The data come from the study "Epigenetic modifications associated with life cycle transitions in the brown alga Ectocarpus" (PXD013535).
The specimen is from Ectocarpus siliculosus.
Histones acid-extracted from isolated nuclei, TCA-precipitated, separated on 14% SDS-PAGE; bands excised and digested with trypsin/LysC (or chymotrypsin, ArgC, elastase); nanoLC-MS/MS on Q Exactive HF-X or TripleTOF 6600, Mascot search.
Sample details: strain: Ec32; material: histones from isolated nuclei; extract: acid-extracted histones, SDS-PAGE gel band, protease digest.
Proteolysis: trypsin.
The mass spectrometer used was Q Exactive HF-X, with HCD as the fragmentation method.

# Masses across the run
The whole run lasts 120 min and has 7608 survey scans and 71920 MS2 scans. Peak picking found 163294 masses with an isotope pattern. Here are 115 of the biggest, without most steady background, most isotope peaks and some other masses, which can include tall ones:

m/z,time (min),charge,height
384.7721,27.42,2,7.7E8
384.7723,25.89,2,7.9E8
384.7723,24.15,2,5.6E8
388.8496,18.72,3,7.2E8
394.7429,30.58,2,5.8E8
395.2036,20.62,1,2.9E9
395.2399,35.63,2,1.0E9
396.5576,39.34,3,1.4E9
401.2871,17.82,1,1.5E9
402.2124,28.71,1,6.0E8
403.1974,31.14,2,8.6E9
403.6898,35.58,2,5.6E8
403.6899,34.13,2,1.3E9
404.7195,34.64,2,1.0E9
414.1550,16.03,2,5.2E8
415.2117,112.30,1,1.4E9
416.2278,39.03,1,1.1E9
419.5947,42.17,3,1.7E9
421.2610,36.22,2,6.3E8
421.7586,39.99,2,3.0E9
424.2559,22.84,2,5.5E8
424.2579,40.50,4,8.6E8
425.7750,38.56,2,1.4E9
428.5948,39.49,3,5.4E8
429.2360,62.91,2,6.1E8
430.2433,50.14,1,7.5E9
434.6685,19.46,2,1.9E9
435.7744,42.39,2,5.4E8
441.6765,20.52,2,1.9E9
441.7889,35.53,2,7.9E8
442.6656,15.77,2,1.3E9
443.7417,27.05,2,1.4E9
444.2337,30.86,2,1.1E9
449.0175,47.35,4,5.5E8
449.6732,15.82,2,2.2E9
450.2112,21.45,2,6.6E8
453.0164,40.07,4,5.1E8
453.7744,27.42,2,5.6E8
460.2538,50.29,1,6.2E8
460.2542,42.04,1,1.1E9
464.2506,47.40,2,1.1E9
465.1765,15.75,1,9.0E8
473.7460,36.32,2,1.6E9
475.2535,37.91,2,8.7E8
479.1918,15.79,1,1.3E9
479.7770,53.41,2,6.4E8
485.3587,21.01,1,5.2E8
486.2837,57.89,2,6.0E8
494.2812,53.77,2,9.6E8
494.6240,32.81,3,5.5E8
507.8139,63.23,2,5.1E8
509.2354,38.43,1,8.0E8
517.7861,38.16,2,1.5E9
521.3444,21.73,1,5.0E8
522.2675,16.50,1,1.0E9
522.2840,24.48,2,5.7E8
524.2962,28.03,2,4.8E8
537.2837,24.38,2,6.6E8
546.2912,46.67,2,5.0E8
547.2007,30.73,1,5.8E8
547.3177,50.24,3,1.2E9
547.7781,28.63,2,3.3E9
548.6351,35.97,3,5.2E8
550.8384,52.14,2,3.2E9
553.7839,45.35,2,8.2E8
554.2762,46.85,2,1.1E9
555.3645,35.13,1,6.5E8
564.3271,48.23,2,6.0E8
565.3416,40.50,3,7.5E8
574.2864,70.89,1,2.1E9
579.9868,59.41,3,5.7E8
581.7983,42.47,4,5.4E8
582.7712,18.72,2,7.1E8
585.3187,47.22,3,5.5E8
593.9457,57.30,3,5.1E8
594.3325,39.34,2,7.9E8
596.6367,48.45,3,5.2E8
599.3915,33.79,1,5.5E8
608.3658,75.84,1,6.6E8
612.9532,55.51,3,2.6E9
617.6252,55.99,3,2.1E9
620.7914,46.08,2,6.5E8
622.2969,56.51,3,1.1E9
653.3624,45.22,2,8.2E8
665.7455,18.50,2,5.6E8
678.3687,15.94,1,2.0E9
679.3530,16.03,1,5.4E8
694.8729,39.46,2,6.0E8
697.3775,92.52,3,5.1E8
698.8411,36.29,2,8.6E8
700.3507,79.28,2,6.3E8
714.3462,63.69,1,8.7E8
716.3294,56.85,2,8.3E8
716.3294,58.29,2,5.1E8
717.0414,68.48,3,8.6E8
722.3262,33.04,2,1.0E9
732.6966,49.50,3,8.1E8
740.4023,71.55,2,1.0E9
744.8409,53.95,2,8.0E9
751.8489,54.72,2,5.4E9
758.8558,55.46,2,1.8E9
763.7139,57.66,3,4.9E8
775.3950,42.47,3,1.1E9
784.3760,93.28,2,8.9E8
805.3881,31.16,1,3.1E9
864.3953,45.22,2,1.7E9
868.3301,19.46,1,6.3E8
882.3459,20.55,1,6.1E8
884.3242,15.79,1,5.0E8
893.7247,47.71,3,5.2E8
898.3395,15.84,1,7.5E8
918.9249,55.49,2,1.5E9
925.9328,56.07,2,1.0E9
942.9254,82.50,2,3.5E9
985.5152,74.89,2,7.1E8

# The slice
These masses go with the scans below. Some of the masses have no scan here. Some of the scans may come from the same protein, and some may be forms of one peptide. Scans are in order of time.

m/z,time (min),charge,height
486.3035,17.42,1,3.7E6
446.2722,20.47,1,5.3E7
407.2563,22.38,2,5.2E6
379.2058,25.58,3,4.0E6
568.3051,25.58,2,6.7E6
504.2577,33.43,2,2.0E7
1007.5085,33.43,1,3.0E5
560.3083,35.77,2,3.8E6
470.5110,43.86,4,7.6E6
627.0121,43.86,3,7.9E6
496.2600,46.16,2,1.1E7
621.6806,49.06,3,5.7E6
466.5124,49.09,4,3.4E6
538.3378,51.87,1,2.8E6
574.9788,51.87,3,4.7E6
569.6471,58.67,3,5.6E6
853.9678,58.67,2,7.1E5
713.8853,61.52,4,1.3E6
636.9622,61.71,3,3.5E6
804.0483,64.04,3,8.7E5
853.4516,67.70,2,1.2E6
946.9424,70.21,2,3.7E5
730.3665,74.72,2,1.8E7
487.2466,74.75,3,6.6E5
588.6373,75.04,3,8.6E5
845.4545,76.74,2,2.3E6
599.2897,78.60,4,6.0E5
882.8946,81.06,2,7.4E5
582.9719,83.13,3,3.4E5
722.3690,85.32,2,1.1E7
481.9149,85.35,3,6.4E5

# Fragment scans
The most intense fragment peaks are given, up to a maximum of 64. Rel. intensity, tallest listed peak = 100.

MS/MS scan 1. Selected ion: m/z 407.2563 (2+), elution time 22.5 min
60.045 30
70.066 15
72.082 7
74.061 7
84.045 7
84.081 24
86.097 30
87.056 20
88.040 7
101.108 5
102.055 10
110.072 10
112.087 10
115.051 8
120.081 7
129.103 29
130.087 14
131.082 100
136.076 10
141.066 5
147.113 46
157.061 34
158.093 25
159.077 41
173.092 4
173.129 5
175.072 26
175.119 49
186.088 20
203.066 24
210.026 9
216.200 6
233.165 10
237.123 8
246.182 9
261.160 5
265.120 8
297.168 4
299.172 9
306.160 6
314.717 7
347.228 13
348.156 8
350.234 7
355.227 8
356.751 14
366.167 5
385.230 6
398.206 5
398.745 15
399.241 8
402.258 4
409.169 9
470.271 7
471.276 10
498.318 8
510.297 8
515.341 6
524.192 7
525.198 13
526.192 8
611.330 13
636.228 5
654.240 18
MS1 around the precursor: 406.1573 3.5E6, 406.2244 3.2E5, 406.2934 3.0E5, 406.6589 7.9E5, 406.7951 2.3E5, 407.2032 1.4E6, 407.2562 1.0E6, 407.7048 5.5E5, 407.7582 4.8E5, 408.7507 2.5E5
Best hit: NALLARR
Assignment confidence: likely, 75%
Source protein: 40S ribosomal protein S24 (Esi_0002_0192, D7FQ68), if the peptide is right
Fragment matches: 175.119 = y1; 402.258 = y3; 515.341 = y4; 314.717 = y5++; 350.234 = y6++; 186.088 = b2; 299.172 = b3; 385.230 = y3-NH3; 498.318 = y4-NH3; 87.056 = a1; 158.093 = a2; 398.745 = parent-NH3++; 86.097 = imm(L/I); 112.087 = imm(R-NH3)

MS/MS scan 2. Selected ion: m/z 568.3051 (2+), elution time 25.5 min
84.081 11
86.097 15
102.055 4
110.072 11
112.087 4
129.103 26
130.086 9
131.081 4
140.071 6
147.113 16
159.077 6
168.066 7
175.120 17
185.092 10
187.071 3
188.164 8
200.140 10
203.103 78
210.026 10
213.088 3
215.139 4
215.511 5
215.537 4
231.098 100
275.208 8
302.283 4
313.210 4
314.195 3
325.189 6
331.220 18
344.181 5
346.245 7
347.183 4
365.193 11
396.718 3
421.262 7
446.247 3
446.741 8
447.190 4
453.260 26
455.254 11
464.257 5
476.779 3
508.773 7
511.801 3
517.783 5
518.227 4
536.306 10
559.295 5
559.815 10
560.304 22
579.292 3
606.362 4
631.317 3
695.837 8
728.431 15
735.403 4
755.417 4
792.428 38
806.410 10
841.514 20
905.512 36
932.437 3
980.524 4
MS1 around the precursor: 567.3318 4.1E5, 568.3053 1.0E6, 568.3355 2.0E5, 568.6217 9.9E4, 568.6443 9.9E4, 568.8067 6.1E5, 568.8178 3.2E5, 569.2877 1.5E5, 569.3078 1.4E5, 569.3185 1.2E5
Best hit: TELGEM[Oxidation]IAKK
Assignment confidence: confident, 99%
Source protein: 40S ribosomal protein S24 (Esi_0002_0192, D7FQ68)
Fragment matches: 147.113 = y1; 275.208 = y2; 346.245 = y3; 606.362 = y5; 735.403 = y6; 792.428 = y7; 396.718 = y7++; 905.512 = y8; 453.260 = y8++; 517.783 = y9++; 231.098 = b2; 344.181 = b3; 129.103 = y1-H2O; 130.086 = y1-NH3; 728.431 = y7-CH4SO; 841.514 = y8-CH4SO; 421.262 = y8-CH4SO++; 508.773 = y9-H2O++; 213.088 = b2-H2O; 203.103 = a2; 536.306 = parent-CH4SO++; 559.295 = parent-H2O++; 159.077 = int. GE-CO; 187.071 = int. GE; 200.140 = int. AK; 447.190 = int. LGEM[Oxidation]; 84.081 = imm(K-NH3); 86.097 = imm(L/I); 102.055 = imm(E)

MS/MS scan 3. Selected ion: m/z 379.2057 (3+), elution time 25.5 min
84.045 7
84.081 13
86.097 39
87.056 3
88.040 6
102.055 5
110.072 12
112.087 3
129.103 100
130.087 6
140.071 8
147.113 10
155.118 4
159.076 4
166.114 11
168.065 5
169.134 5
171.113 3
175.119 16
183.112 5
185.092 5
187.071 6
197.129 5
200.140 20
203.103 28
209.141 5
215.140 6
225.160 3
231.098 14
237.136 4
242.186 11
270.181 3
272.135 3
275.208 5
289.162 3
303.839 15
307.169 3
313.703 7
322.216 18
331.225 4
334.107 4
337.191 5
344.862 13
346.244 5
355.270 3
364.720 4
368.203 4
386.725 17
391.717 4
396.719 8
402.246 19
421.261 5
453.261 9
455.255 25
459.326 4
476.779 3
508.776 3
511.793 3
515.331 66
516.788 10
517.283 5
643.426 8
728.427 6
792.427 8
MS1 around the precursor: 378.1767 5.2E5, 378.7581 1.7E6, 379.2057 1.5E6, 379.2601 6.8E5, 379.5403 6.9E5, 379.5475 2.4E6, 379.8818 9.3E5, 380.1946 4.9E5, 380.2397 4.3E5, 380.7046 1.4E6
The same neutral mass as scan 2, in a different charge state and at about the same time. The peaks in common include scan 2's b2, y1, y2, y3, y7, y7++ and y8++.
Best hit: TELGEM[Oxidation]IAKK
Assignment confidence: confident, 99%
Source protein: 40S ribosomal protein S24 (Esi_0002_0192, D7FQ68)
Fragment matches: 147.113 = y1; 275.208 = y2; 346.244 = y3; 459.326 = y4; 368.203 = y6++; 792.427 = y7; 396.719 = y7++; 453.261 = y8++; 231.098 = b2; 129.103 = y1-H2O; 130.087 = y1-NH3; 728.427 = y7-CH4SO; 364.720 = y7-CH4SO++; 421.261 = y8-CH4SO++; 508.776 = y9-H2O++; 203.103 = a2; 334.107 = int. GEM[Oxidation]; 84.045 = imm(E-H2O); 84.081 = imm(K-NH3); 86.097 = imm(L/I); 102.055 = imm(E)

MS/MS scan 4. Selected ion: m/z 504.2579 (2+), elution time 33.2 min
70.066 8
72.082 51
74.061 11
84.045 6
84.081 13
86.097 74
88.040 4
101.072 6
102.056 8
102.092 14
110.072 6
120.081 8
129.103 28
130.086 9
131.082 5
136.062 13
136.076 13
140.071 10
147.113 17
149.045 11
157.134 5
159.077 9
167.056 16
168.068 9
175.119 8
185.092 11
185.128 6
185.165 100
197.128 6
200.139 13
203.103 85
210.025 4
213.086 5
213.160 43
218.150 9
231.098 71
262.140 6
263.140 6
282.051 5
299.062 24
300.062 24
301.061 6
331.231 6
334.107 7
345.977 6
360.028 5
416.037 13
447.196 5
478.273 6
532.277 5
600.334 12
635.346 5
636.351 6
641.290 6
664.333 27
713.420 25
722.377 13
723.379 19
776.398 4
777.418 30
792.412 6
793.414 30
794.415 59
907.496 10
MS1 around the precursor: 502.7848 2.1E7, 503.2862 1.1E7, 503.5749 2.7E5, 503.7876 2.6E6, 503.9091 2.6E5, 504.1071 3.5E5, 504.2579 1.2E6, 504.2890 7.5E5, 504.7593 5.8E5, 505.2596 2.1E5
Compared with scan 3, this peptide measures about 128.09 Da lighter. Recurring here: that scan's b2 and y1. Shifted by that mass: scan 3's y3 to 218.150 (y2 here), y4 to 331.231 (y3 here), y7 to 664.333 (y6 here).
Best hit: TELGEM[Oxidation]IAK
Assignment confidence: confident, 99%
Source protein: 40S ribosomal protein S24 (Esi_0002_0192, D7FQ68)
Fragment matches: 147.113 = y1; 218.150 = y2; 331.231 = y3; 478.273 = y4; 664.333 = y6; 777.418 = y7; 231.098 = b2; 129.103 = y1-H2O; 130.086 = y1-NH3; 200.139 = y2-H2O; 600.334 = y6-CH4SO; 713.420 = y7-CH4SO; 213.086 = b2-H2O; 74.061 = a1; 203.103 = a2; 334.107 = int. GEM[Oxidation]; 84.045 = imm(E-H2O); 84.081 = imm(K-NH3); 86.097 = imm(L/I); 102.056 = imm(E)

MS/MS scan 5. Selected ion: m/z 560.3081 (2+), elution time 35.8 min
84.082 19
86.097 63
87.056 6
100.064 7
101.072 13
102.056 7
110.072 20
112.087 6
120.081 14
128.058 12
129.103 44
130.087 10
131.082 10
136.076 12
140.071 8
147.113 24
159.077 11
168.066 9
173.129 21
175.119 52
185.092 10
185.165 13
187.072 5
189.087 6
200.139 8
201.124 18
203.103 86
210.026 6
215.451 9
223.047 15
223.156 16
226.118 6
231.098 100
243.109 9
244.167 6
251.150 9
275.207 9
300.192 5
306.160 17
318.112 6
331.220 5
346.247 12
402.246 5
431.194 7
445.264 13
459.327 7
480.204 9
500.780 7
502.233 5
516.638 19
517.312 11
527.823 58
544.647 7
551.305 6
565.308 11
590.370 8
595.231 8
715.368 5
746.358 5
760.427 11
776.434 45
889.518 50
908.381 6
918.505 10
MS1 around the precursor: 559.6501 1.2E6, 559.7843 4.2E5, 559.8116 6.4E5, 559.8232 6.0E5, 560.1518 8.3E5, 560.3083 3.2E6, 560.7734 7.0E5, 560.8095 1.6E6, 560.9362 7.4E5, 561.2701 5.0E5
Against scan 3, this peptide measures about 15.99 Da lighter. Shared peaks include that scan's b2, y1, y2, y3 and y4. Moved by the same mass, divided by the ion's charge: scan 3's y7 to 776.434, y8++ to 445.264.
Best hit: TELGEMIAKK
Assignment confidence: confident, 99%
Source protein: 40S ribosomal protein S24 (Esi_0002_0192, D7FQ68)
Fragment matches: 147.113 = y1; 275.207 = y2; 346.247 = y3; 459.327 = y4; 590.370 = y5; 776.434 = y7; 889.518 = y8; 445.264 = y8++; 231.098 = b2; 129.103 = y1-H2O; 130.087 = y1-NH3; 500.780 = y9-H2O++; 203.103 = a2; 551.305 = parent-H2O++; 159.077 = int. GE-CO; 187.072 = int. GE; 200.139 = int. AK; 318.112 = int. GEM; 431.194 = int. LGEM; 84.082 = imm(K-NH3); 86.097 = imm(L/I); 102.056 = imm(E)

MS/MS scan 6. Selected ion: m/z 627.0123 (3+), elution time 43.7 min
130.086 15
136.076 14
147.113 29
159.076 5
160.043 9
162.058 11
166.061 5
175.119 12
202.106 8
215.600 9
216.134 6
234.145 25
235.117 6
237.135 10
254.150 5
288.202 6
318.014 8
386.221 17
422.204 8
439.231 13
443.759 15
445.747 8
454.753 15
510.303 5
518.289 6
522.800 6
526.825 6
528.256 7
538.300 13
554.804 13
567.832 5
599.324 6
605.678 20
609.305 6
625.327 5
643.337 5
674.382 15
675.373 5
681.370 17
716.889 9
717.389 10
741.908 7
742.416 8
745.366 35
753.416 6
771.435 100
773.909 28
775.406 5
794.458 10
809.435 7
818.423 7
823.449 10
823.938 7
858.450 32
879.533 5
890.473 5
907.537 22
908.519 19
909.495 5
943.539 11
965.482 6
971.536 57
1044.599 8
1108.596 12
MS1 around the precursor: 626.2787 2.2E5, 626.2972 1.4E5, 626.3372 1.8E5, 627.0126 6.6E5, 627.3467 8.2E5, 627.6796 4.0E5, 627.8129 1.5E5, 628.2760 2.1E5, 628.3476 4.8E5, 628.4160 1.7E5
Best hit: RQM[Oxidation]VVDIIHPGVANVSK
Assignment confidence: confident, 99%
Source protein: 40S ribosomal protein S24 (Esi_0002_0192, D7FQ68)
Fragment matches: 147.113 = y1; 234.145 = y2; 518.289 = y5; 674.382 = y7; 771.435 = y8; 386.221 = y8++; 454.753 = y9++; 567.832 = y11++; 745.366 = b6; 858.450 = b7; 971.536 = b8; 1108.596 = b9; 554.804 = b9++; 681.370 = b12++; 716.889 = b13++; 773.909 = b14++; 823.449 = b15++; 130.086 = y1-NH3; 216.134 = y2-H2O; 753.416 = y8-H2O; 890.473 = y9-H2O; 445.747 = y9-H2O++; 907.537 = b8-CH4SO; 1044.599 = b9-CH4SO; 943.539 = a8; 605.678 = parent-CH4SO+++; 235.117 = int. HP; 254.150 = int. PGV; 439.231 = int. PGVAN; 538.300 = int. PGVANV; 717.389 = b13++ isotope

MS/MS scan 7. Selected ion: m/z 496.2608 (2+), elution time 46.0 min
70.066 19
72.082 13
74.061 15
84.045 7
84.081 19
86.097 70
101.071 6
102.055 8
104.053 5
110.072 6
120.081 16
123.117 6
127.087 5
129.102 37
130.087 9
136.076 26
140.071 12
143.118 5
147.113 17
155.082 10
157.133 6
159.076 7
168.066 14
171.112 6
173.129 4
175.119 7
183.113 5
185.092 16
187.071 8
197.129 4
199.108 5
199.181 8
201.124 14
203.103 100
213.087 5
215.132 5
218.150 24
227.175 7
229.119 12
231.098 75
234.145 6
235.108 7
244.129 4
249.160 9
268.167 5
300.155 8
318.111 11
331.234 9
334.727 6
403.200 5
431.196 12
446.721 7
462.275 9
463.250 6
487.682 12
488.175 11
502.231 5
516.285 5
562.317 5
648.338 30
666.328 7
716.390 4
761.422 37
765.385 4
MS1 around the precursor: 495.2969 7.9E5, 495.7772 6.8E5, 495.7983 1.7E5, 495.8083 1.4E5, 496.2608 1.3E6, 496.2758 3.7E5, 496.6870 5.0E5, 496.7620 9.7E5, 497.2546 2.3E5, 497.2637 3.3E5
Against scan 4, this peptide measures about 15.99 Da lighter. The peaks in common include that scan's b2, y1, y2 and y3. Shifted by that mass: scan 4's y4 to 462.275, y6 to 648.338, y7 to 761.422.
Best hit: TELGEMIAK
Assignment confidence: confident, 99%
Source protein: 40S ribosomal protein S24 (Esi_0002_0192, D7FQ68)
Fragment matches: 147.113 = y1; 218.150 = y2; 331.234 = y3; 462.275 = y4; 648.338 = y6; 761.422 = y7; 231.098 = b2; 129.102 = y1-H2O; 130.087 = y1-NH3; 201.124 = y2-NH3; 213.087 = b2-H2O; 74.061 = a1; 203.103 = a2; 143.118 = int. LG-CO; 159.076 = int. GE-CO; 171.112 = int. LG; 187.071 = int. GE; 300.155 = int. ELG; 318.111 = int. GEM; 431.196 = int. LGEM; 84.045 = imm(E-H2O); 84.081 = imm(K-NH3); 86.097 = imm(L/I); 102.055 = imm(E); 104.053 = imm(M)

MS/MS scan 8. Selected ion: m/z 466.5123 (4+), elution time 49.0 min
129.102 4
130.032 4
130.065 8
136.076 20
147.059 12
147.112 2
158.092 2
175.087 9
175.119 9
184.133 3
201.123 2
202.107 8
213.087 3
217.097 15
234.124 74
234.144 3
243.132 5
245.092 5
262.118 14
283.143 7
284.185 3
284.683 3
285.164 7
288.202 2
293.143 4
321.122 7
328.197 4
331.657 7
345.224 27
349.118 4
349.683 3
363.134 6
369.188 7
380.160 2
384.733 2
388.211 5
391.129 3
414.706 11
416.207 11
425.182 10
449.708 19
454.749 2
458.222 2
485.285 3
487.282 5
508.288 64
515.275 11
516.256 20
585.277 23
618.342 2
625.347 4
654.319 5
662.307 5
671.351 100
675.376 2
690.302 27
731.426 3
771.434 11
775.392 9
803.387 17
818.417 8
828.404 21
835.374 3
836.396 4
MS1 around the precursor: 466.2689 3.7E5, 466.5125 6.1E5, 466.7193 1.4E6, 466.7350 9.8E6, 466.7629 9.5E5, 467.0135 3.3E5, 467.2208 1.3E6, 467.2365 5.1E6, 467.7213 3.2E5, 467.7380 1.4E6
Relative to scan 6, this peptide measures about 15.99 Da lighter. The peaks in common include that scan's y1, y2, y8 and y9++.
Best hit: RQMVVDIIHPGVANVSK
Assignment confidence: probable, 90%
Source protein: 40S ribosomal protein S24 (Esi_0002_0192, D7FQ68)
Fragment matches: 147.112 = y1; 234.144 = y2; 771.434 = y8; 454.749 = y9++; 625.347 = y12++; 285.164 = b2; 416.207 = b3; 515.275 = b4; 129.102 = y1-H2O; 388.211 = a3; 487.282 = a4
Probable second peptide in the scan: NFYYGIR (2+), giving 175.119 = y1; 262.118 = b2; 288.202 = y2; 345.224 = y3; 425.182 = b3; 508.288 = y4; 671.351 = y5; 818.417 = y6

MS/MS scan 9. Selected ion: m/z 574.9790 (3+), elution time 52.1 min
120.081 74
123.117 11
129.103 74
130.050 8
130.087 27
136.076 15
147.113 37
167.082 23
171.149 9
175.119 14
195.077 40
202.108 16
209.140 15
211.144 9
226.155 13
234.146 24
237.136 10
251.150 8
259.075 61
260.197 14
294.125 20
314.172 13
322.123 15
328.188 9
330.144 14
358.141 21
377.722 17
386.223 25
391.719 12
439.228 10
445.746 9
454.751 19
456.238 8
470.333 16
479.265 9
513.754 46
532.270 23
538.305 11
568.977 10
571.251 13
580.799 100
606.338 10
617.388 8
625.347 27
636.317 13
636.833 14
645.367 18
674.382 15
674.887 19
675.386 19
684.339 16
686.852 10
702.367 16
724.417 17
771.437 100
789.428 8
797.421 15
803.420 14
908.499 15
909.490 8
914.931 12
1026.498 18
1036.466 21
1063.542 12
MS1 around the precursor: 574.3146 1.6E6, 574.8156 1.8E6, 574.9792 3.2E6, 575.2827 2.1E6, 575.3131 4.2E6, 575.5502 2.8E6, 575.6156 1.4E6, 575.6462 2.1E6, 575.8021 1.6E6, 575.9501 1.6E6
Against scan 6, this peptide measures about 156.10 Da lighter. Recurring here: that scan's y1, y2, y7, y8, y8++ and y9++.
Best hit: QM[Oxidation]VVDIIHPGVANVSK
Assignment confidence: confident, 99%
Source protein: 40S ribosomal protein S24 (Esi_0002_0192, D7FQ68)
Fragment matches: 147.113 = y1; 234.146 = y2; 674.382 = y7; 771.437 = y8; 386.223 = y8++; 908.499 = y9; 454.751 = y9++; 625.347 = y12++; 674.887 = y13++; 724.417 = y14++; 129.103 = y1-H2O; 130.087 = y1-NH3; 445.746 = y9-H2O++; 789.428 = y15-NH3++; 259.075 = b2-NH3; 358.141 = b3-NH3; 571.251 = b5-H2O; 684.339 = b6-H2O; 797.421 = b7-H2O; 686.852 = b13-H2O++; 568.977 = parent-H2O+++; 314.172 = int. VVD; 328.188 = int. VDI; 439.228 = int. PGVAN; 479.265 = int. DIIH; 675.386 = y13++ isotope

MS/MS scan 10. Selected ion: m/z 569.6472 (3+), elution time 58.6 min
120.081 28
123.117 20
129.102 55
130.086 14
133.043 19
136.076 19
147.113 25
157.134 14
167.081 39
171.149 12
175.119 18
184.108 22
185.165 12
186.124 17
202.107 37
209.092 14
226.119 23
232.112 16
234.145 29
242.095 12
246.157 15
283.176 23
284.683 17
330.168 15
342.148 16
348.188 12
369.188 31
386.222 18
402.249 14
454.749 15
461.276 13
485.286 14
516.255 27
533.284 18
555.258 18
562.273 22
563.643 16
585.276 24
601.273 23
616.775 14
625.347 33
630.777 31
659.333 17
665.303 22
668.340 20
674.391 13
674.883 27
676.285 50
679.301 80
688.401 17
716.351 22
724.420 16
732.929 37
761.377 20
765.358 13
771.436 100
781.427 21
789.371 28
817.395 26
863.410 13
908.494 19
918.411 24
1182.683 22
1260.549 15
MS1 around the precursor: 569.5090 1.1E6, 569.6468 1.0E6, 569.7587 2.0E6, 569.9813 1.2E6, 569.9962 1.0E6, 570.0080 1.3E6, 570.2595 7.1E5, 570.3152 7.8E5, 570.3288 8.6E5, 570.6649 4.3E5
Relative to scan 9, the neutral mass is about 16.00 Da lighter. The peaks in common include scan 9's y7, y8, y8++, y9, y9++, y12++, y13++ and y14++.
Best hit: QMVVDIIHPGVANVSK
Assignment confidence: confident, 99%
Source protein: 40S ribosomal protein S24 (Esi_0002_0192, D7FQ68)
Fragment matches: 147.113 = y1; 234.145 = y2; 674.391 = y7; 771.436 = y8; 386.222 = y8++; 908.494 = y9; 454.749 = y9++; 625.347 = y12++; 674.883 = y13++; 724.420 = y14++; 129.102 = y1-H2O; 130.086 = y1-NH3; 242.095 = b2-H2O; 342.148 = b3-NH3; 555.258 = b5-H2O; 668.340 = b6-H2O; 781.427 = b7-H2O; 232.112 = a2; 563.643 = parent-H2O+++

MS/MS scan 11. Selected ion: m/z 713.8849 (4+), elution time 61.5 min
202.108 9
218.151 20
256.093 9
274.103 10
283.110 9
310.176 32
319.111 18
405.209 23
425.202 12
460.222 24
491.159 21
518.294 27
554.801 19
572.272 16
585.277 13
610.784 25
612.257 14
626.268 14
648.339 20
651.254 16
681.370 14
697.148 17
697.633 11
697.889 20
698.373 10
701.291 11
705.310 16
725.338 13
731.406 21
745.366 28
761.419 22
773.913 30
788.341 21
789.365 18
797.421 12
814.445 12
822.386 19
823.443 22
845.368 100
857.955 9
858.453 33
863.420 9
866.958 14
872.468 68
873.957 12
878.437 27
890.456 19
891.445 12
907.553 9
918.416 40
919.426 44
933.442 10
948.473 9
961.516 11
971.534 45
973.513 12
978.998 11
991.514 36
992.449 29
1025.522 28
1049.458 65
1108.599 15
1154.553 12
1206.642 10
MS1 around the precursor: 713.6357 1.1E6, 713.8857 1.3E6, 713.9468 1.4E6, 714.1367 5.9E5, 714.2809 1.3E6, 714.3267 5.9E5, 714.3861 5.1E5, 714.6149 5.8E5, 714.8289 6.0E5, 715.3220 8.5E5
Best hit: RQM[Oxidation]VVDIIHPGVANVSKTELGEMIAK as its M+1 isotope
Assignment confidence: confident, 99%
Source protein: 40S ribosomal protein S24 (Esi_0002_0192, D7FQ68)
Fragment matches: 218.151 = y2; 648.339 = y6; 761.419 = y7; 890.456 = y8; 991.514 = y9; 1206.642 = y11; 872.468 = y17++; 745.366 = b6; 858.453 = b7; 971.534 = b8; 1108.599 = b9; 554.801 = b9++; 681.370 = b12++; 773.913 = b14++; 823.443 = b15++; 866.958 = b16++; 797.421 = b22+++; 973.513 = y9-H2O; 814.445 = b15-H2O++; 857.955 = b16-H2O++; 697.633 = parent-CH4SO++++; 697.889 = parent-CH4SO++++ isotope

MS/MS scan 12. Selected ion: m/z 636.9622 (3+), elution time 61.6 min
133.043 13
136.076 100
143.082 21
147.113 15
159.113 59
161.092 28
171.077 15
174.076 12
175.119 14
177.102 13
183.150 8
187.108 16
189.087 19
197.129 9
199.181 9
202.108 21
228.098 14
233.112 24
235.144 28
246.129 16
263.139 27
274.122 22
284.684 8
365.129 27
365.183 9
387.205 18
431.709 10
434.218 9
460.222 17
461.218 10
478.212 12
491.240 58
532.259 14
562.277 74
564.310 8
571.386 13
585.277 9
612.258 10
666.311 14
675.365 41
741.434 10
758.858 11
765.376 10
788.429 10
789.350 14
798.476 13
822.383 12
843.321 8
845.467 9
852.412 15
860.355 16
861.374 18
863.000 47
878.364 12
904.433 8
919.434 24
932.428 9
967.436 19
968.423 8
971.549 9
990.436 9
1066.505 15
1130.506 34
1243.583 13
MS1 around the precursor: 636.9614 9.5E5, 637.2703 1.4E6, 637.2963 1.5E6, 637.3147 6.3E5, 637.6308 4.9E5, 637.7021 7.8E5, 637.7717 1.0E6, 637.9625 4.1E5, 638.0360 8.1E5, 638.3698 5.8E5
Best hit: STGFC[Carbamidomethyl]LIYDSVEDM[Oxidation]KK
Assignment confidence: confident, 99%
Source protein: 40S ribosomal protein S24 (Esi_0002_0192, D7FQ68)
Fragment matches: 147.113 = y1; 666.311 = y5; 765.376 = y6; 852.412 = y7; 967.436 = y8; 1130.506 = y9; 758.858 = y12++; 189.087 = b2; 1243.583 = b11; 1066.505 = y9-CH4SO; 171.077 = b2-H2O; 228.098 = b3-H2O; 161.092 = a2; 365.129 = int. GFC[Carbamidomethyl]; 387.205 = int. C[Carbamidomethyl]LI; 478.212 = int. GFC[Carbamidomethyl]L; 133.043 = imm(C(cam)); 136.076 = imm(Y)

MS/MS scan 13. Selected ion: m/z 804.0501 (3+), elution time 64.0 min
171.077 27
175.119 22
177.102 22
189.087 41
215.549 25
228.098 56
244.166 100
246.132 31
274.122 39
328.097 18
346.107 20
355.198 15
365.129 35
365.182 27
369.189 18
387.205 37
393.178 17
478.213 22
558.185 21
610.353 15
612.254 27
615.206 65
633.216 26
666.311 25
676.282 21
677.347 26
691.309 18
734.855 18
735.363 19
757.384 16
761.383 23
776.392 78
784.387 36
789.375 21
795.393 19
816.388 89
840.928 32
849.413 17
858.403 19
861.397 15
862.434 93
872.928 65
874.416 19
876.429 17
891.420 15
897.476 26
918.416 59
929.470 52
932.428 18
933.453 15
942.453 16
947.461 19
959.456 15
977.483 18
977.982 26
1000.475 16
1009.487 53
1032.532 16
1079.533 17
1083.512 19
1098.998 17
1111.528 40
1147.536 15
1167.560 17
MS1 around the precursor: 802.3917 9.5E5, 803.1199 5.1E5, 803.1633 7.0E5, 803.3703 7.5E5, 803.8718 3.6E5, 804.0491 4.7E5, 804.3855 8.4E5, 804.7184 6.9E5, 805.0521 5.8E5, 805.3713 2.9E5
Best hit: STGFC[Carbamidomethyl]LIYDSVEDM[Oxidation]KKFEPK
Assignment confidence: probable, 90%
Source protein: 40S ribosomal protein S24 (Esi_0002_0192, D7FQ68)
Fragment matches: 244.166 = y2; 677.347 = y11++; 734.855 = y12++; 816.388 = y13++; 872.928 = y14++; 929.470 = y15++; 1009.487 = y16++; 1111.528 = y18++; 189.087 = b2; 393.178 = b4; 355.198 = y3-H2O; 784.387 = y13-CH4SO++; 840.928 = y14-CH4SO++; 897.476 = y15-CH4SO++; 977.483 = y16-CH4SO++; 1000.475 = y16-H2O++; 1079.533 = y18-CH4SO++; 171.077 = b2-H2O; 228.098 = b3-H2O; 365.182 = a4; 365.129 = int. GFC[Carbamidomethyl]; 387.205 = int. C[Carbamidomethyl]LI; 478.213 = int. GFC[Carbamidomethyl]L; 735.363 = y12++ isotope; 977.982 = y16-CH4SO++ isotope

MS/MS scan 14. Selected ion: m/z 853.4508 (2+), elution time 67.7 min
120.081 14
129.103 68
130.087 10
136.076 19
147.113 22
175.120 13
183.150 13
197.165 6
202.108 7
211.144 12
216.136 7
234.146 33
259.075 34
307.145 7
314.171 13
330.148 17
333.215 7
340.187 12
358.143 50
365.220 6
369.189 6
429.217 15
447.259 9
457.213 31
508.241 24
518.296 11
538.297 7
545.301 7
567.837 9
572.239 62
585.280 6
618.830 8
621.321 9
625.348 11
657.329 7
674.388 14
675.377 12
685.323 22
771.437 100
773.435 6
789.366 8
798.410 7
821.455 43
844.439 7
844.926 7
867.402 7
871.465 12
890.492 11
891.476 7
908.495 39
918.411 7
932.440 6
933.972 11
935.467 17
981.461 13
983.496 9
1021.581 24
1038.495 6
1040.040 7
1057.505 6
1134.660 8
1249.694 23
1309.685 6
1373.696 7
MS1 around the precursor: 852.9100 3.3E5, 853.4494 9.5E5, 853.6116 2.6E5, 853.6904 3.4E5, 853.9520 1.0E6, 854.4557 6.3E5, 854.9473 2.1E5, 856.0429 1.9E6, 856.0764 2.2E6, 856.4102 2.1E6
Compared with scan 9, this peptide measures about 17.03 Da lighter. The peaks in common include that scan's y1, y2, y7, y8, y9 and y12++.
Best hit: [Gln->pyro-Glu]-QM[Oxidation]VVDIIHPGVANVSK
Assignment confidence: confident, 99%
Source protein: 40S ribosomal protein S24 (Esi_0002_0192, D7FQ68)
Fragment matches: 147.113 = y1; 234.146 = y2; 333.215 = y3; 447.259 = y4; 518.296 = y5; 674.388 = y7; 771.437 = y8; 908.495 = y9; 1021.581 = y10; 1134.660 = y11; 567.837 = y11++; 1249.694 = y12; 625.348 = y12++; 259.075 = b2; 358.143 = b3; 457.213 = b4; 572.239 = b5; 685.323 = b6; 798.410 = b7; 935.467 = b8; 1373.696 = b13; 129.103 = y1-H2O; 130.087 = y1-NH3; 216.136 = y2-H2O; 890.492 = y9-H2O; 891.476 = y9-NH3; 508.241 = b5-CH4SO; 871.465 = b8-CH4SO; 621.321 = b12-H2O++; 1309.685 = b13-CH4SO; 330.148 = a3; 429.217 = a4; 657.329 = a6; 821.455 = parent-CH4SO++; 844.439 = parent-H2O++; 314.171 = int. VVD; 538.297 = int. PGVANV

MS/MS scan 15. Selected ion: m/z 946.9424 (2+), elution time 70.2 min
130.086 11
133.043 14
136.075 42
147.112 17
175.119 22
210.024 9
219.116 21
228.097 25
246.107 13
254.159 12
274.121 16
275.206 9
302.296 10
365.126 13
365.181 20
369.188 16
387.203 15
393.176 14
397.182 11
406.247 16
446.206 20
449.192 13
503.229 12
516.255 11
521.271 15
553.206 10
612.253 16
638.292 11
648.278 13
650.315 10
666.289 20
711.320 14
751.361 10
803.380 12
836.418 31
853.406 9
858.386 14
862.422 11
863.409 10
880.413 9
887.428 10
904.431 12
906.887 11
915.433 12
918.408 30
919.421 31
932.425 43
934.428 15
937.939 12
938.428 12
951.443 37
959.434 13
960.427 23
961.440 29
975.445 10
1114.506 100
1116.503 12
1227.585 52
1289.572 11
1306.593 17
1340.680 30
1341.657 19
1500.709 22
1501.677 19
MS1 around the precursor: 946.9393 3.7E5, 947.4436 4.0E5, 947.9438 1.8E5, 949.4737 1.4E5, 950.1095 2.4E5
Against scan 12, the neutral mass is about 15.99 Da lighter. Recurring here: scan 12's y1. Moved by the same mass: scan 12's y5 to 650.315, y7 to 836.418, y8 to 951.443, y9 to 1114.506.
Best hit: STGFC[Carbamidomethyl]LIYDSVEDMKK
Assignment confidence: confident, 99%
Source protein: 40S ribosomal protein S24 (Esi_0002_0192, D7FQ68)
Fragment matches: 147.112 = y1; 275.206 = y2; 406.247 = y3; 521.271 = y4; 650.315 = y5; 836.418 = y7; 951.443 = y8; 1114.506 = y9; 1227.585 = y10; 1340.680 = y11; 1500.709 = y12; 246.107 = b3; 393.176 = b4; 553.206 = b5; 666.289 = b6; 130.086 = y1-NH3; 228.097 = b3-H2O; 648.278 = b6-H2O; 365.181 = a4; 638.292 = a6; 937.939 = parent-H2O++; 938.428 = parent-NH3++; 274.121 = int. C[Carbamidomethyl]L; 365.126 = int. GFC[Carbamidomethyl]; 387.203 = int. C[Carbamidomethyl]LI; 133.043 = imm(C(cam)); 136.075 = imm(Y)

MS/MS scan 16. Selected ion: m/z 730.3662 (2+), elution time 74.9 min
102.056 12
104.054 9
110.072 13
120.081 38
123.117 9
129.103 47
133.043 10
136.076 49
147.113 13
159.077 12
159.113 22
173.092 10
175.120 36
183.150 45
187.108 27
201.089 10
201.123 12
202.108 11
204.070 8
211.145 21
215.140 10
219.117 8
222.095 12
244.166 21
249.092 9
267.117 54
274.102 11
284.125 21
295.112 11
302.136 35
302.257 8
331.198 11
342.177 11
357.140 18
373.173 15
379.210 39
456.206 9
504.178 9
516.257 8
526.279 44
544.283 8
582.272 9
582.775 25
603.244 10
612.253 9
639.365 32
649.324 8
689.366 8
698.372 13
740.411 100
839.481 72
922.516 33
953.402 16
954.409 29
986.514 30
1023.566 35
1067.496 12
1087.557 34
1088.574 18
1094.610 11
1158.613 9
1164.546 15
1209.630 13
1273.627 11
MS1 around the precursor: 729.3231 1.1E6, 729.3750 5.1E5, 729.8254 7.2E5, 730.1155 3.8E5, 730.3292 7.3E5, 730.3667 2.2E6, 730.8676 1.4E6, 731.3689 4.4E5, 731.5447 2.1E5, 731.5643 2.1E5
Best hit: VSDATM[Oxidation]VTLFGFR
Assignment confidence: confident, 99%
Source protein: 40S ribosomal protein S24 (Esi_0002_0192, D7FQ68)
Fragment matches: 175.120 = y1; 379.210 = y3; 526.279 = y4; 639.365 = y5; 740.411 = y6; 839.481 = y7; 986.514 = y8; 1087.557 = y9; 544.283 = y9++; 1273.627 = y11; 187.108 = b2; 302.136 = b3; 373.173 = b4; 922.516 = y8-CH4SO; 1023.566 = y9-CH4SO; 1094.610 = y10-CH4SO; 1209.630 = y11-CH4SO; 284.125 = b3-H2O; 456.206 = b5-H2O; 603.244 = b6-H2O; 159.113 = a2; 698.372 = parent-CH4SO++; 173.092 = int. AT; 201.123 = int. VT; 215.140 = int. TL; 249.092 = int. TM[Oxidation]; 274.102 = int. SDA; 104.054 = imm(M); 120.081 = imm(F)

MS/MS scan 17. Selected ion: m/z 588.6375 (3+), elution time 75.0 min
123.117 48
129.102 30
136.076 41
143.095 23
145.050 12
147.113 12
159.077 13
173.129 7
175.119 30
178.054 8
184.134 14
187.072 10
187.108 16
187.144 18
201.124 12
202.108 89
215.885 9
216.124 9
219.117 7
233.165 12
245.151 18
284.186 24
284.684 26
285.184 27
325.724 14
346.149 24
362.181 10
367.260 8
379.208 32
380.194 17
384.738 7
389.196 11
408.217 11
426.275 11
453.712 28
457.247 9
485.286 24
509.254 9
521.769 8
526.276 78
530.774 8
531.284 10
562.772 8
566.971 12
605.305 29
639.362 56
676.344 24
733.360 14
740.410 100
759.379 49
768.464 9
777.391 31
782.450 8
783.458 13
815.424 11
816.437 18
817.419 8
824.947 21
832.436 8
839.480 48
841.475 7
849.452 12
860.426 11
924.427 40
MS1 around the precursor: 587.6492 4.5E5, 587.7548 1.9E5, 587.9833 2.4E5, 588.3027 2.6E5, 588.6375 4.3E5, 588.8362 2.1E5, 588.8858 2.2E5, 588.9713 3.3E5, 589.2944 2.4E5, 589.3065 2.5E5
Best hit: FRVSDATM[Oxidation]VTLFGFR as its M+1 isotope
Assignment confidence: confident, 99%
Source protein: 40S ribosomal protein S24 (Esi_0002_0192, D7FQ68)
Fragment matches: 175.119 = y1; 379.208 = y3; 526.276 = y4; 639.362 = y5; 740.410 = y6; 839.480 = y7; 605.305 = b5; 676.344 = b6; 777.391 = b7; 389.196 = b7++; 924.427 = b8; 562.772 = b10++; 362.181 = y3-NH3; 509.254 = y4-NH3; 759.379 = b7-H2O; 380.194 = b7-H2O++; 860.426 = b8-CH4SO; 453.712 = b8-H2O++; 566.971 = parent-CH4SO+++; 159.077 = int. DA-CO; 173.129 = int. VT-CO; 187.072 = int. DA; 187.108 = int. VS; 201.124 = int. VT

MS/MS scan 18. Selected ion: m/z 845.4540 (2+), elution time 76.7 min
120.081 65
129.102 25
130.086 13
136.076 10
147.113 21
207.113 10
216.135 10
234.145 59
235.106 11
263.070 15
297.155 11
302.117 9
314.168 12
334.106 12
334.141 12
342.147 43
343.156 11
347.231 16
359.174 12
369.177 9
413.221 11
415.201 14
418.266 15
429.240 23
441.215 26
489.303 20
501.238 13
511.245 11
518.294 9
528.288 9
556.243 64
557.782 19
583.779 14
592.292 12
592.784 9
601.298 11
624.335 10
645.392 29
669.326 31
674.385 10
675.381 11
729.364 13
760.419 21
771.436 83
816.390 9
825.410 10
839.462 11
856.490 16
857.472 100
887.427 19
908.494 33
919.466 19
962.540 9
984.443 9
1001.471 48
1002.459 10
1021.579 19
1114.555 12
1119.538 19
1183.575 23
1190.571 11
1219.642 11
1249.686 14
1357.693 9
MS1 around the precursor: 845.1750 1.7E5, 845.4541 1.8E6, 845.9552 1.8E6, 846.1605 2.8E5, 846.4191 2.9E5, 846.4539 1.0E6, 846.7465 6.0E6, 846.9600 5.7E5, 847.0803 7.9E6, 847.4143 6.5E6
Relative to scan 14, the neutral mass is about 15.99 Da lighter. The peaks in common include that scan's y1, y2, y5, y7, y8, y9, y10 and y12. Shifted by that mass: that scan's b3 to 342.147, b4 to 441.215, b5 to 556.243, b6 to 669.326, b8 to 919.466.
Best hit: [Gln->pyro-Glu]-QMVVDIIHPGVANVSK
Assignment confidence: confident, 99%
Source protein: 40S ribosomal protein S24 (Esi_0002_0192, D7FQ68)
Fragment matches: 147.113 = y1; 234.145 = y2; 518.294 = y5; 674.385 = y7; 771.436 = y8; 908.494 = y9; 1021.579 = y10; 1249.686 = y12; 342.147 = b3; 441.215 = b4; 556.243 = b5; 669.326 = b6; 919.466 = b8; 1357.693 = b13; 129.102 = y1-H2O; 130.086 = y1-NH3; 216.135 = y2-H2O; 413.221 = a4; 314.168 = int. VVD

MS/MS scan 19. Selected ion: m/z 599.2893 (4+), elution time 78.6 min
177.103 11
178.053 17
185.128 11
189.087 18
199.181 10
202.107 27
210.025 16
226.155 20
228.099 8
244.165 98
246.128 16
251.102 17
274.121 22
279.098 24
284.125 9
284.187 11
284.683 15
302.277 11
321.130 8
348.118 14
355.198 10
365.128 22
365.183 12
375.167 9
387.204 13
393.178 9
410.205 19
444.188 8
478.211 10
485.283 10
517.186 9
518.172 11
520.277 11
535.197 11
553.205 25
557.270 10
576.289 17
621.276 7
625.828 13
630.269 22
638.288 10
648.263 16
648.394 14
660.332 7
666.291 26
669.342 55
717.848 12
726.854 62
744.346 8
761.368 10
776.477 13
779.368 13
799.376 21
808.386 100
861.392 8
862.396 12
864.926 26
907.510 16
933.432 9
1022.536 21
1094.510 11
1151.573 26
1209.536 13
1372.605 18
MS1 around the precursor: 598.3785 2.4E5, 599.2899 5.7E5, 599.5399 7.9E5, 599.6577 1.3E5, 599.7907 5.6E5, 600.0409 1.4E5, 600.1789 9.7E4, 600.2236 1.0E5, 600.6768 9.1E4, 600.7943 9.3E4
Compared with scan 13, this peptide measures about 16.00 Da lighter. The peaks in common include that scan's b2, b4 and y2. Shifted by that mass, divided by the ion's charge: scan 13's y11++ to 669.342, y12++ to 726.854, y13++ to 808.386, y14++ to 864.926.
Best hit: STGFC[Carbamidomethyl]LIYDSVEDMKKFEPK
Assignment confidence: confident, 99%
Source protein: 40S ribosomal protein S24 (Esi_0002_0192, D7FQ68)
Fragment matches: 244.165 = y2; 520.277 = y4; 776.477 = y6; 907.510 = y7; 1022.536 = y8; 1151.573 = y9; 576.289 = y9++; 625.828 = y10++; 669.342 = y11++; 726.854 = y12++; 808.386 = y13++; 864.926 = y14++; 189.087 = b2; 393.178 = b4; 553.205 = b5; 666.291 = b6; 779.368 = b7; 1372.605 = b12; 226.155 = y2-H2O; 355.198 = y3-H2O; 660.332 = y11-H2O++; 717.848 = y12-H2O++; 799.376 = y13-H2O++; 1094.510 = y18-H2O++; 228.099 = b3-H2O; 375.167 = b4-H2O; 535.197 = b5-H2O; 761.368 = b7-H2O; 365.183 = a4; 246.128 = int. C[Carbamidomethyl]L-CO; 251.102 = int. YD-CO; 274.121 = int. C[Carbamidomethyl]L; 279.098 = int. YD; 365.128 = int. GFC[Carbamidomethyl]; 387.204 = int. C[Carbamidomethyl]LI; 478.211 = int. GFC[Carbamidomethyl]L

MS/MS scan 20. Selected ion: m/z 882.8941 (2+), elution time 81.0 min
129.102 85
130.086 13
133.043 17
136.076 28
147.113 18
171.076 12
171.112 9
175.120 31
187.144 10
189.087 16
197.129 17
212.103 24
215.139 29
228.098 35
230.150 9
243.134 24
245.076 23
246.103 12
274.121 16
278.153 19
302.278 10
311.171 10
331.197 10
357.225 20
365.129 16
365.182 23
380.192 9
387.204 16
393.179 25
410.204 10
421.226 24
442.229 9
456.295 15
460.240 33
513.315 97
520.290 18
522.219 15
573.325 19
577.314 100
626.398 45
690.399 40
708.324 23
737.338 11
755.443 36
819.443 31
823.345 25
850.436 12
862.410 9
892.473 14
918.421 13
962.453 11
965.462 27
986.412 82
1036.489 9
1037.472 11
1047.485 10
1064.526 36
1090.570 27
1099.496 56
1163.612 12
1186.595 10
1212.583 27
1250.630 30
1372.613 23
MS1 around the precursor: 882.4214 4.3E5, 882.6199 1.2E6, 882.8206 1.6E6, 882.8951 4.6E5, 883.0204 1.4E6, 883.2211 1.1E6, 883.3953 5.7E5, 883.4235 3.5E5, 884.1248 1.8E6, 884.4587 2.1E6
Against scan 15, this peptide measures about 128.10 Da lighter. The peaks in common include that scan's b4 and y1. Shifted by that mass: that scan's y3 to 278.153 (y2 here), y5 to 522.219 (y4 here), y7 to 708.324 (y6 here), y8 to 823.345 (y7 here), y9 to 986.412 (y8 here).
Best hit: STGFC[Carbamidomethyl]LIYDSVEDMK
Assignment confidence: confident, 99%
Source protein: 40S ribosomal protein S24 (Esi_0002_0192, D7FQ68)
Fragment matches: 147.113 = y1; 278.153 = y2; 522.219 = y4; 708.324 = y6; 823.345 = y7; 986.412 = y8; 1099.496 = y9; 1212.583 = y10; 189.087 = b2; 393.179 = b4; 1372.613 = b12; 129.102 = y1-H2O; 130.086 = y1-NH3; 171.076 = b2-H2O; 228.098 = b3-H2O; 365.182 = a4; 365.129 = int. GFC[Carbamidomethyl]; 387.204 = int. C[Carbamidomethyl]LI; 133.043 = imm(C(cam)); 136.076 = imm(Y)

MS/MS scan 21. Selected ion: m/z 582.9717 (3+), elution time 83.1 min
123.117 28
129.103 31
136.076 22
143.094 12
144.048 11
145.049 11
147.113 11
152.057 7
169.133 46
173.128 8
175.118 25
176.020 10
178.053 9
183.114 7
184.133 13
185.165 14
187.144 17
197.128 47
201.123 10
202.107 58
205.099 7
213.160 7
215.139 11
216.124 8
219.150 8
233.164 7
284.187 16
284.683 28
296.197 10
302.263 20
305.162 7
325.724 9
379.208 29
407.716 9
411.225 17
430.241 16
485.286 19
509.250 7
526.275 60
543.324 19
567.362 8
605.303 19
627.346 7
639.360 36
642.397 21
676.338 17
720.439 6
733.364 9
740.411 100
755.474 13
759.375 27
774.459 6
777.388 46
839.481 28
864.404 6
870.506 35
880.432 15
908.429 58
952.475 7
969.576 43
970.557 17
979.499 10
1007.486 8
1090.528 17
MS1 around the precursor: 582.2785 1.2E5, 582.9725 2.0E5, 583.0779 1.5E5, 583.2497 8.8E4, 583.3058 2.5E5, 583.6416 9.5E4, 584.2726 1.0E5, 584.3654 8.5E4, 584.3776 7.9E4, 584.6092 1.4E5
Against scan 16, this peptide measures about 287.18 Da heavier. Recurring here: scan 16's y1, y3, y4, y5, y6 and y7.
Best hit: FRVSDATMVTLFGFR
Assignment confidence: confident, 99%
Source protein: 40S ribosomal protein S24 (Esi_0002_0192, D7FQ68)
Fragment matches: 175.118 = y1; 379.208 = y3; 526.275 = y4; 639.360 = y5; 740.411 = y6; 839.481 = y7; 605.303 = b5; 676.338 = b6; 777.388 = b7; 908.429 = b8; 1007.486 = b9; 305.162 = y2-NH3; 509.250 = y4-NH3; 759.375 = b7-H2O; 1090.528 = b10-H2O; 880.432 = a8; 979.499 = a9

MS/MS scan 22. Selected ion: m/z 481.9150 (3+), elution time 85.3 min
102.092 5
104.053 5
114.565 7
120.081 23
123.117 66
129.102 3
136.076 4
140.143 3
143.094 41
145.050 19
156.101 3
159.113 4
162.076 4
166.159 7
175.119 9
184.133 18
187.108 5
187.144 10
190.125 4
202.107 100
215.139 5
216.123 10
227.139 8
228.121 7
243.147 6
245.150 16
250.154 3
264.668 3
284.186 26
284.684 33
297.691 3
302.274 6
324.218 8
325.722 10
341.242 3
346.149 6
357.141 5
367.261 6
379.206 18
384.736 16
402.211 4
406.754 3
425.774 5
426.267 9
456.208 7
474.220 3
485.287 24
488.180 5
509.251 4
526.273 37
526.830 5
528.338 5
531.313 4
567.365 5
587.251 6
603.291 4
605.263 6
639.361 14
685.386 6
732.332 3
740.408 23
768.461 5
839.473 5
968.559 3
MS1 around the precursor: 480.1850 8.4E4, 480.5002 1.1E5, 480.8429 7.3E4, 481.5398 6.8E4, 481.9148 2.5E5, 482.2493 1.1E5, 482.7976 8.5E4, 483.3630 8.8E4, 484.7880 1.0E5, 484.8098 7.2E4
Compared with scan 16, this peptide measures about 15.99 Da lighter. Shared peaks include scan 16's b2, y1, y3, y4, y5, y6 and y7.
Best hit: VSDATMVTLFGFR
Assignment confidence: confident, 99%
Source protein: 40S ribosomal protein S24 (Esi_0002_0192, D7FQ68)
Fragment matches: 175.119 = y1; 379.206 = y3; 526.273 = y4; 639.361 = y5; 740.408 = y6; 839.473 = y7; 187.108 = b2; 474.220 = b5; 605.263 = b6; 509.251 = y4-NH3; 456.208 = b5-H2O; 587.251 = b6-H2O; 159.113 = a2; 104.053 = imm(M); 120.081 = imm(F)

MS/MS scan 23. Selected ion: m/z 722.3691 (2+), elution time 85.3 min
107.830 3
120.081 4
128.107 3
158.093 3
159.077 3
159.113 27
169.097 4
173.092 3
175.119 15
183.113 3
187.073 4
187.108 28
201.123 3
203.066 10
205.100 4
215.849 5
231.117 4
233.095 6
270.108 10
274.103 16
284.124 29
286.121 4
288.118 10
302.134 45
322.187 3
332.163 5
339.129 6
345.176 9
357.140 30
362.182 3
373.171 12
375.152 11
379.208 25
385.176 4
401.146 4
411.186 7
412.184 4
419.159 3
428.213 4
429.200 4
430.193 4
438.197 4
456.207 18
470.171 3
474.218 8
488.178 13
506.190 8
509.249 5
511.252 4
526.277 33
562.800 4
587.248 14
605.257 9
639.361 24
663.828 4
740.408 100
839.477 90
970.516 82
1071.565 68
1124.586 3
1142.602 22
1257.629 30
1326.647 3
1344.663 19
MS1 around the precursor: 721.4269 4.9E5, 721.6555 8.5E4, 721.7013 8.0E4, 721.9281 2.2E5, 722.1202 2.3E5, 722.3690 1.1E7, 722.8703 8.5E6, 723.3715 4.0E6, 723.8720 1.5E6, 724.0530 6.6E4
The same neutral mass as scan 22, in a different charge state and at about the same time. Shared peaks include that scan's b5, b6, y1, y3, y4, y5, y6 and y7.
Best hit: VSDATMVTLFGFR
Assignment confidence: confident, 99%
Source protein: 40S ribosomal protein S24 (Esi_0002_0192, D7FQ68)
Fragment matches: 175.119 = y1; 322.187 = y2; 379.208 = y3; 526.277 = y4; 639.361 = y5; 740.408 = y6; 839.477 = y7; 970.516 = y8; 1071.565 = y9; 1142.602 = y10; 1257.629 = y11; 1344.663 = y12; 187.108 = b2; 302.134 = b3; 373.171 = b4; 474.218 = b5; 605.257 = b6; 158.093 = y1-NH3; 362.182 = y3-NH3; 509.249 = y4-NH3; 1124.586 = y10-H2O; 562.800 = y10-H2O++; 1326.647 = y12-H2O; 663.828 = y12-H2O++; 169.097 = b2-H2O; 284.124 = b3-H2O; 456.207 = b5-H2O; 587.248 = b6-H2O; 159.113 = a2; 345.176 = a4; 159.077 = int. DA-CO; 173.092 = int. AT; 183.113 = int. VT-H2O; 187.073 = int. DA; 201.123 = int. VT; 203.066 = int. SD; 205.100 = int. TM-CO; 231.117 = int. MV; 233.095 = int. TM; 270.108 = int. DAT-H2O; 274.103 = int. SDA; 288.118 = int. DAT; 332.163 = int. TMV; 375.152 = int. SDAT; 419.159 = int. DATM; 120.081 = imm(F)

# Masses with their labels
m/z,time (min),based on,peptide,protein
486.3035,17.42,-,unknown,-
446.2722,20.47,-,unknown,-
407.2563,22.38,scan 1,NALLARR (uncertain),"40S ribosomal protein S24 (D7FQ68), if the peptide is right"
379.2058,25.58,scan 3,TELGEM[Oxidation]IAKK,40S ribosomal protein S24 (D7FQ68)
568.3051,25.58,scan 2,TELGEM[Oxidation]IAKK,40S ribosomal protein S24 (D7FQ68)
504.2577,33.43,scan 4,TELGEM[Oxidation]IAK,40S ribosomal protein S24 (D7FQ68)
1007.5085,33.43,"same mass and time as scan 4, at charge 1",TELGEM[Oxidation]IAK,40S ribosomal protein S24 (D7FQ68)
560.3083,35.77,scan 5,TELGEMIAKK,40S ribosomal protein S24 (D7FQ68)
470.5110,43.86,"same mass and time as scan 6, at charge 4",RQM[Oxidation]VVDIIHPGVANVSK,40S ribosomal protein S24 (D7FQ68)
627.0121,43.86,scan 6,RQM[Oxidation]VVDIIHPGVANVSK,40S ribosomal protein S24 (D7FQ68)
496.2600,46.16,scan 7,TELGEMIAK,40S ribosomal protein S24 (D7FQ68)
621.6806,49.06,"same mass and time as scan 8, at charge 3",RQMVVDIIHPGVANVSK,40S ribosomal protein S24 (D7FQ68)
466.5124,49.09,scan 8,RQMVVDIIHPGVANVSK,40S ribosomal protein S24 (D7FQ68)
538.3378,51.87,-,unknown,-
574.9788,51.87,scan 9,QM[Oxidation]VVDIIHPGVANVSK,40S ribosomal protein S24 (D7FQ68)
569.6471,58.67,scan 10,QMVVDIIHPGVANVSK,40S ribosomal protein S24 (D7FQ68)
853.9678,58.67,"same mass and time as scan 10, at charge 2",QMVVDIIHPGVANVSK,40S ribosomal protein S24 (D7FQ68)
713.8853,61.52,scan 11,RQM[Oxidation]VVDIIHPGVANVSKTELGEMIAK as its M+1 isotope,40S ribosomal protein S24 (D7FQ68)
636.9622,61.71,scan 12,STGFC[Carbamidomethyl]LIYDSVEDM[Oxidation]KK,40S ribosomal protein S24 (D7FQ68)
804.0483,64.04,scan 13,STGFC[Carbamidomethyl]LIYDSVEDM[Oxidation]KKFEPK,40S ribosomal protein S24 (D7FQ68)
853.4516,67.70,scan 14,[Gln->pyro-Glu]-QM[Oxidation]VVDIIHPGVANVSK,40S ribosomal protein S24 (D7FQ68)
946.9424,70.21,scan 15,STGFC[Carbamidomethyl]LIYDSVEDMKK,40S ribosomal protein S24 (D7FQ68)
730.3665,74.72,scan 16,VSDATM[Oxidation]VTLFGFR,40S ribosomal protein S24 (D7FQ68)
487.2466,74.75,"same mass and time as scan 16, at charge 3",VSDATM[Oxidation]VTLFGFR,40S ribosomal protein S24 (D7FQ68)
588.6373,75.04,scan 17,FRVSDATM[Oxidation]VTLFGFR as its M+1 isotope,40S ribosomal protein S24 (D7FQ68)
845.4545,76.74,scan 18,[Gln->pyro-Glu]-QMVVDIIHPGVANVSK,40S ribosomal protein S24 (D7FQ68)
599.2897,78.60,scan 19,STGFC[Carbamidomethyl]LIYDSVEDMKKFEPK,40S ribosomal protein S24 (D7FQ68)
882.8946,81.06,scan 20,STGFC[Carbamidomethyl]LIYDSVEDMK,40S ribosomal protein S24 (D7FQ68)
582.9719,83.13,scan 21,FRVSDATMVTLFGFR,40S ribosomal protein S24 (D7FQ68)
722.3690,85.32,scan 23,VSDATMVTLFGFR,40S ribosomal protein S24 (D7FQ68)
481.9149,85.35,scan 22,VSDATMVTLFGFR,40S ribosomal protein S24 (D7FQ68)

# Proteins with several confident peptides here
- Scans 2, 3, 4, 5, 6, 7, 8, 9, 10, 11, 12, 13, 14, 15, 16, 17, 18, 19, 20, 21, 22 and 23: 10 peptides of 40S ribosomal protein S24 (Esi_0002_0192, D7FQ68). These scans cover residues 21-62 and 70-89 of its 135 residues. Scan 1 may belong here too.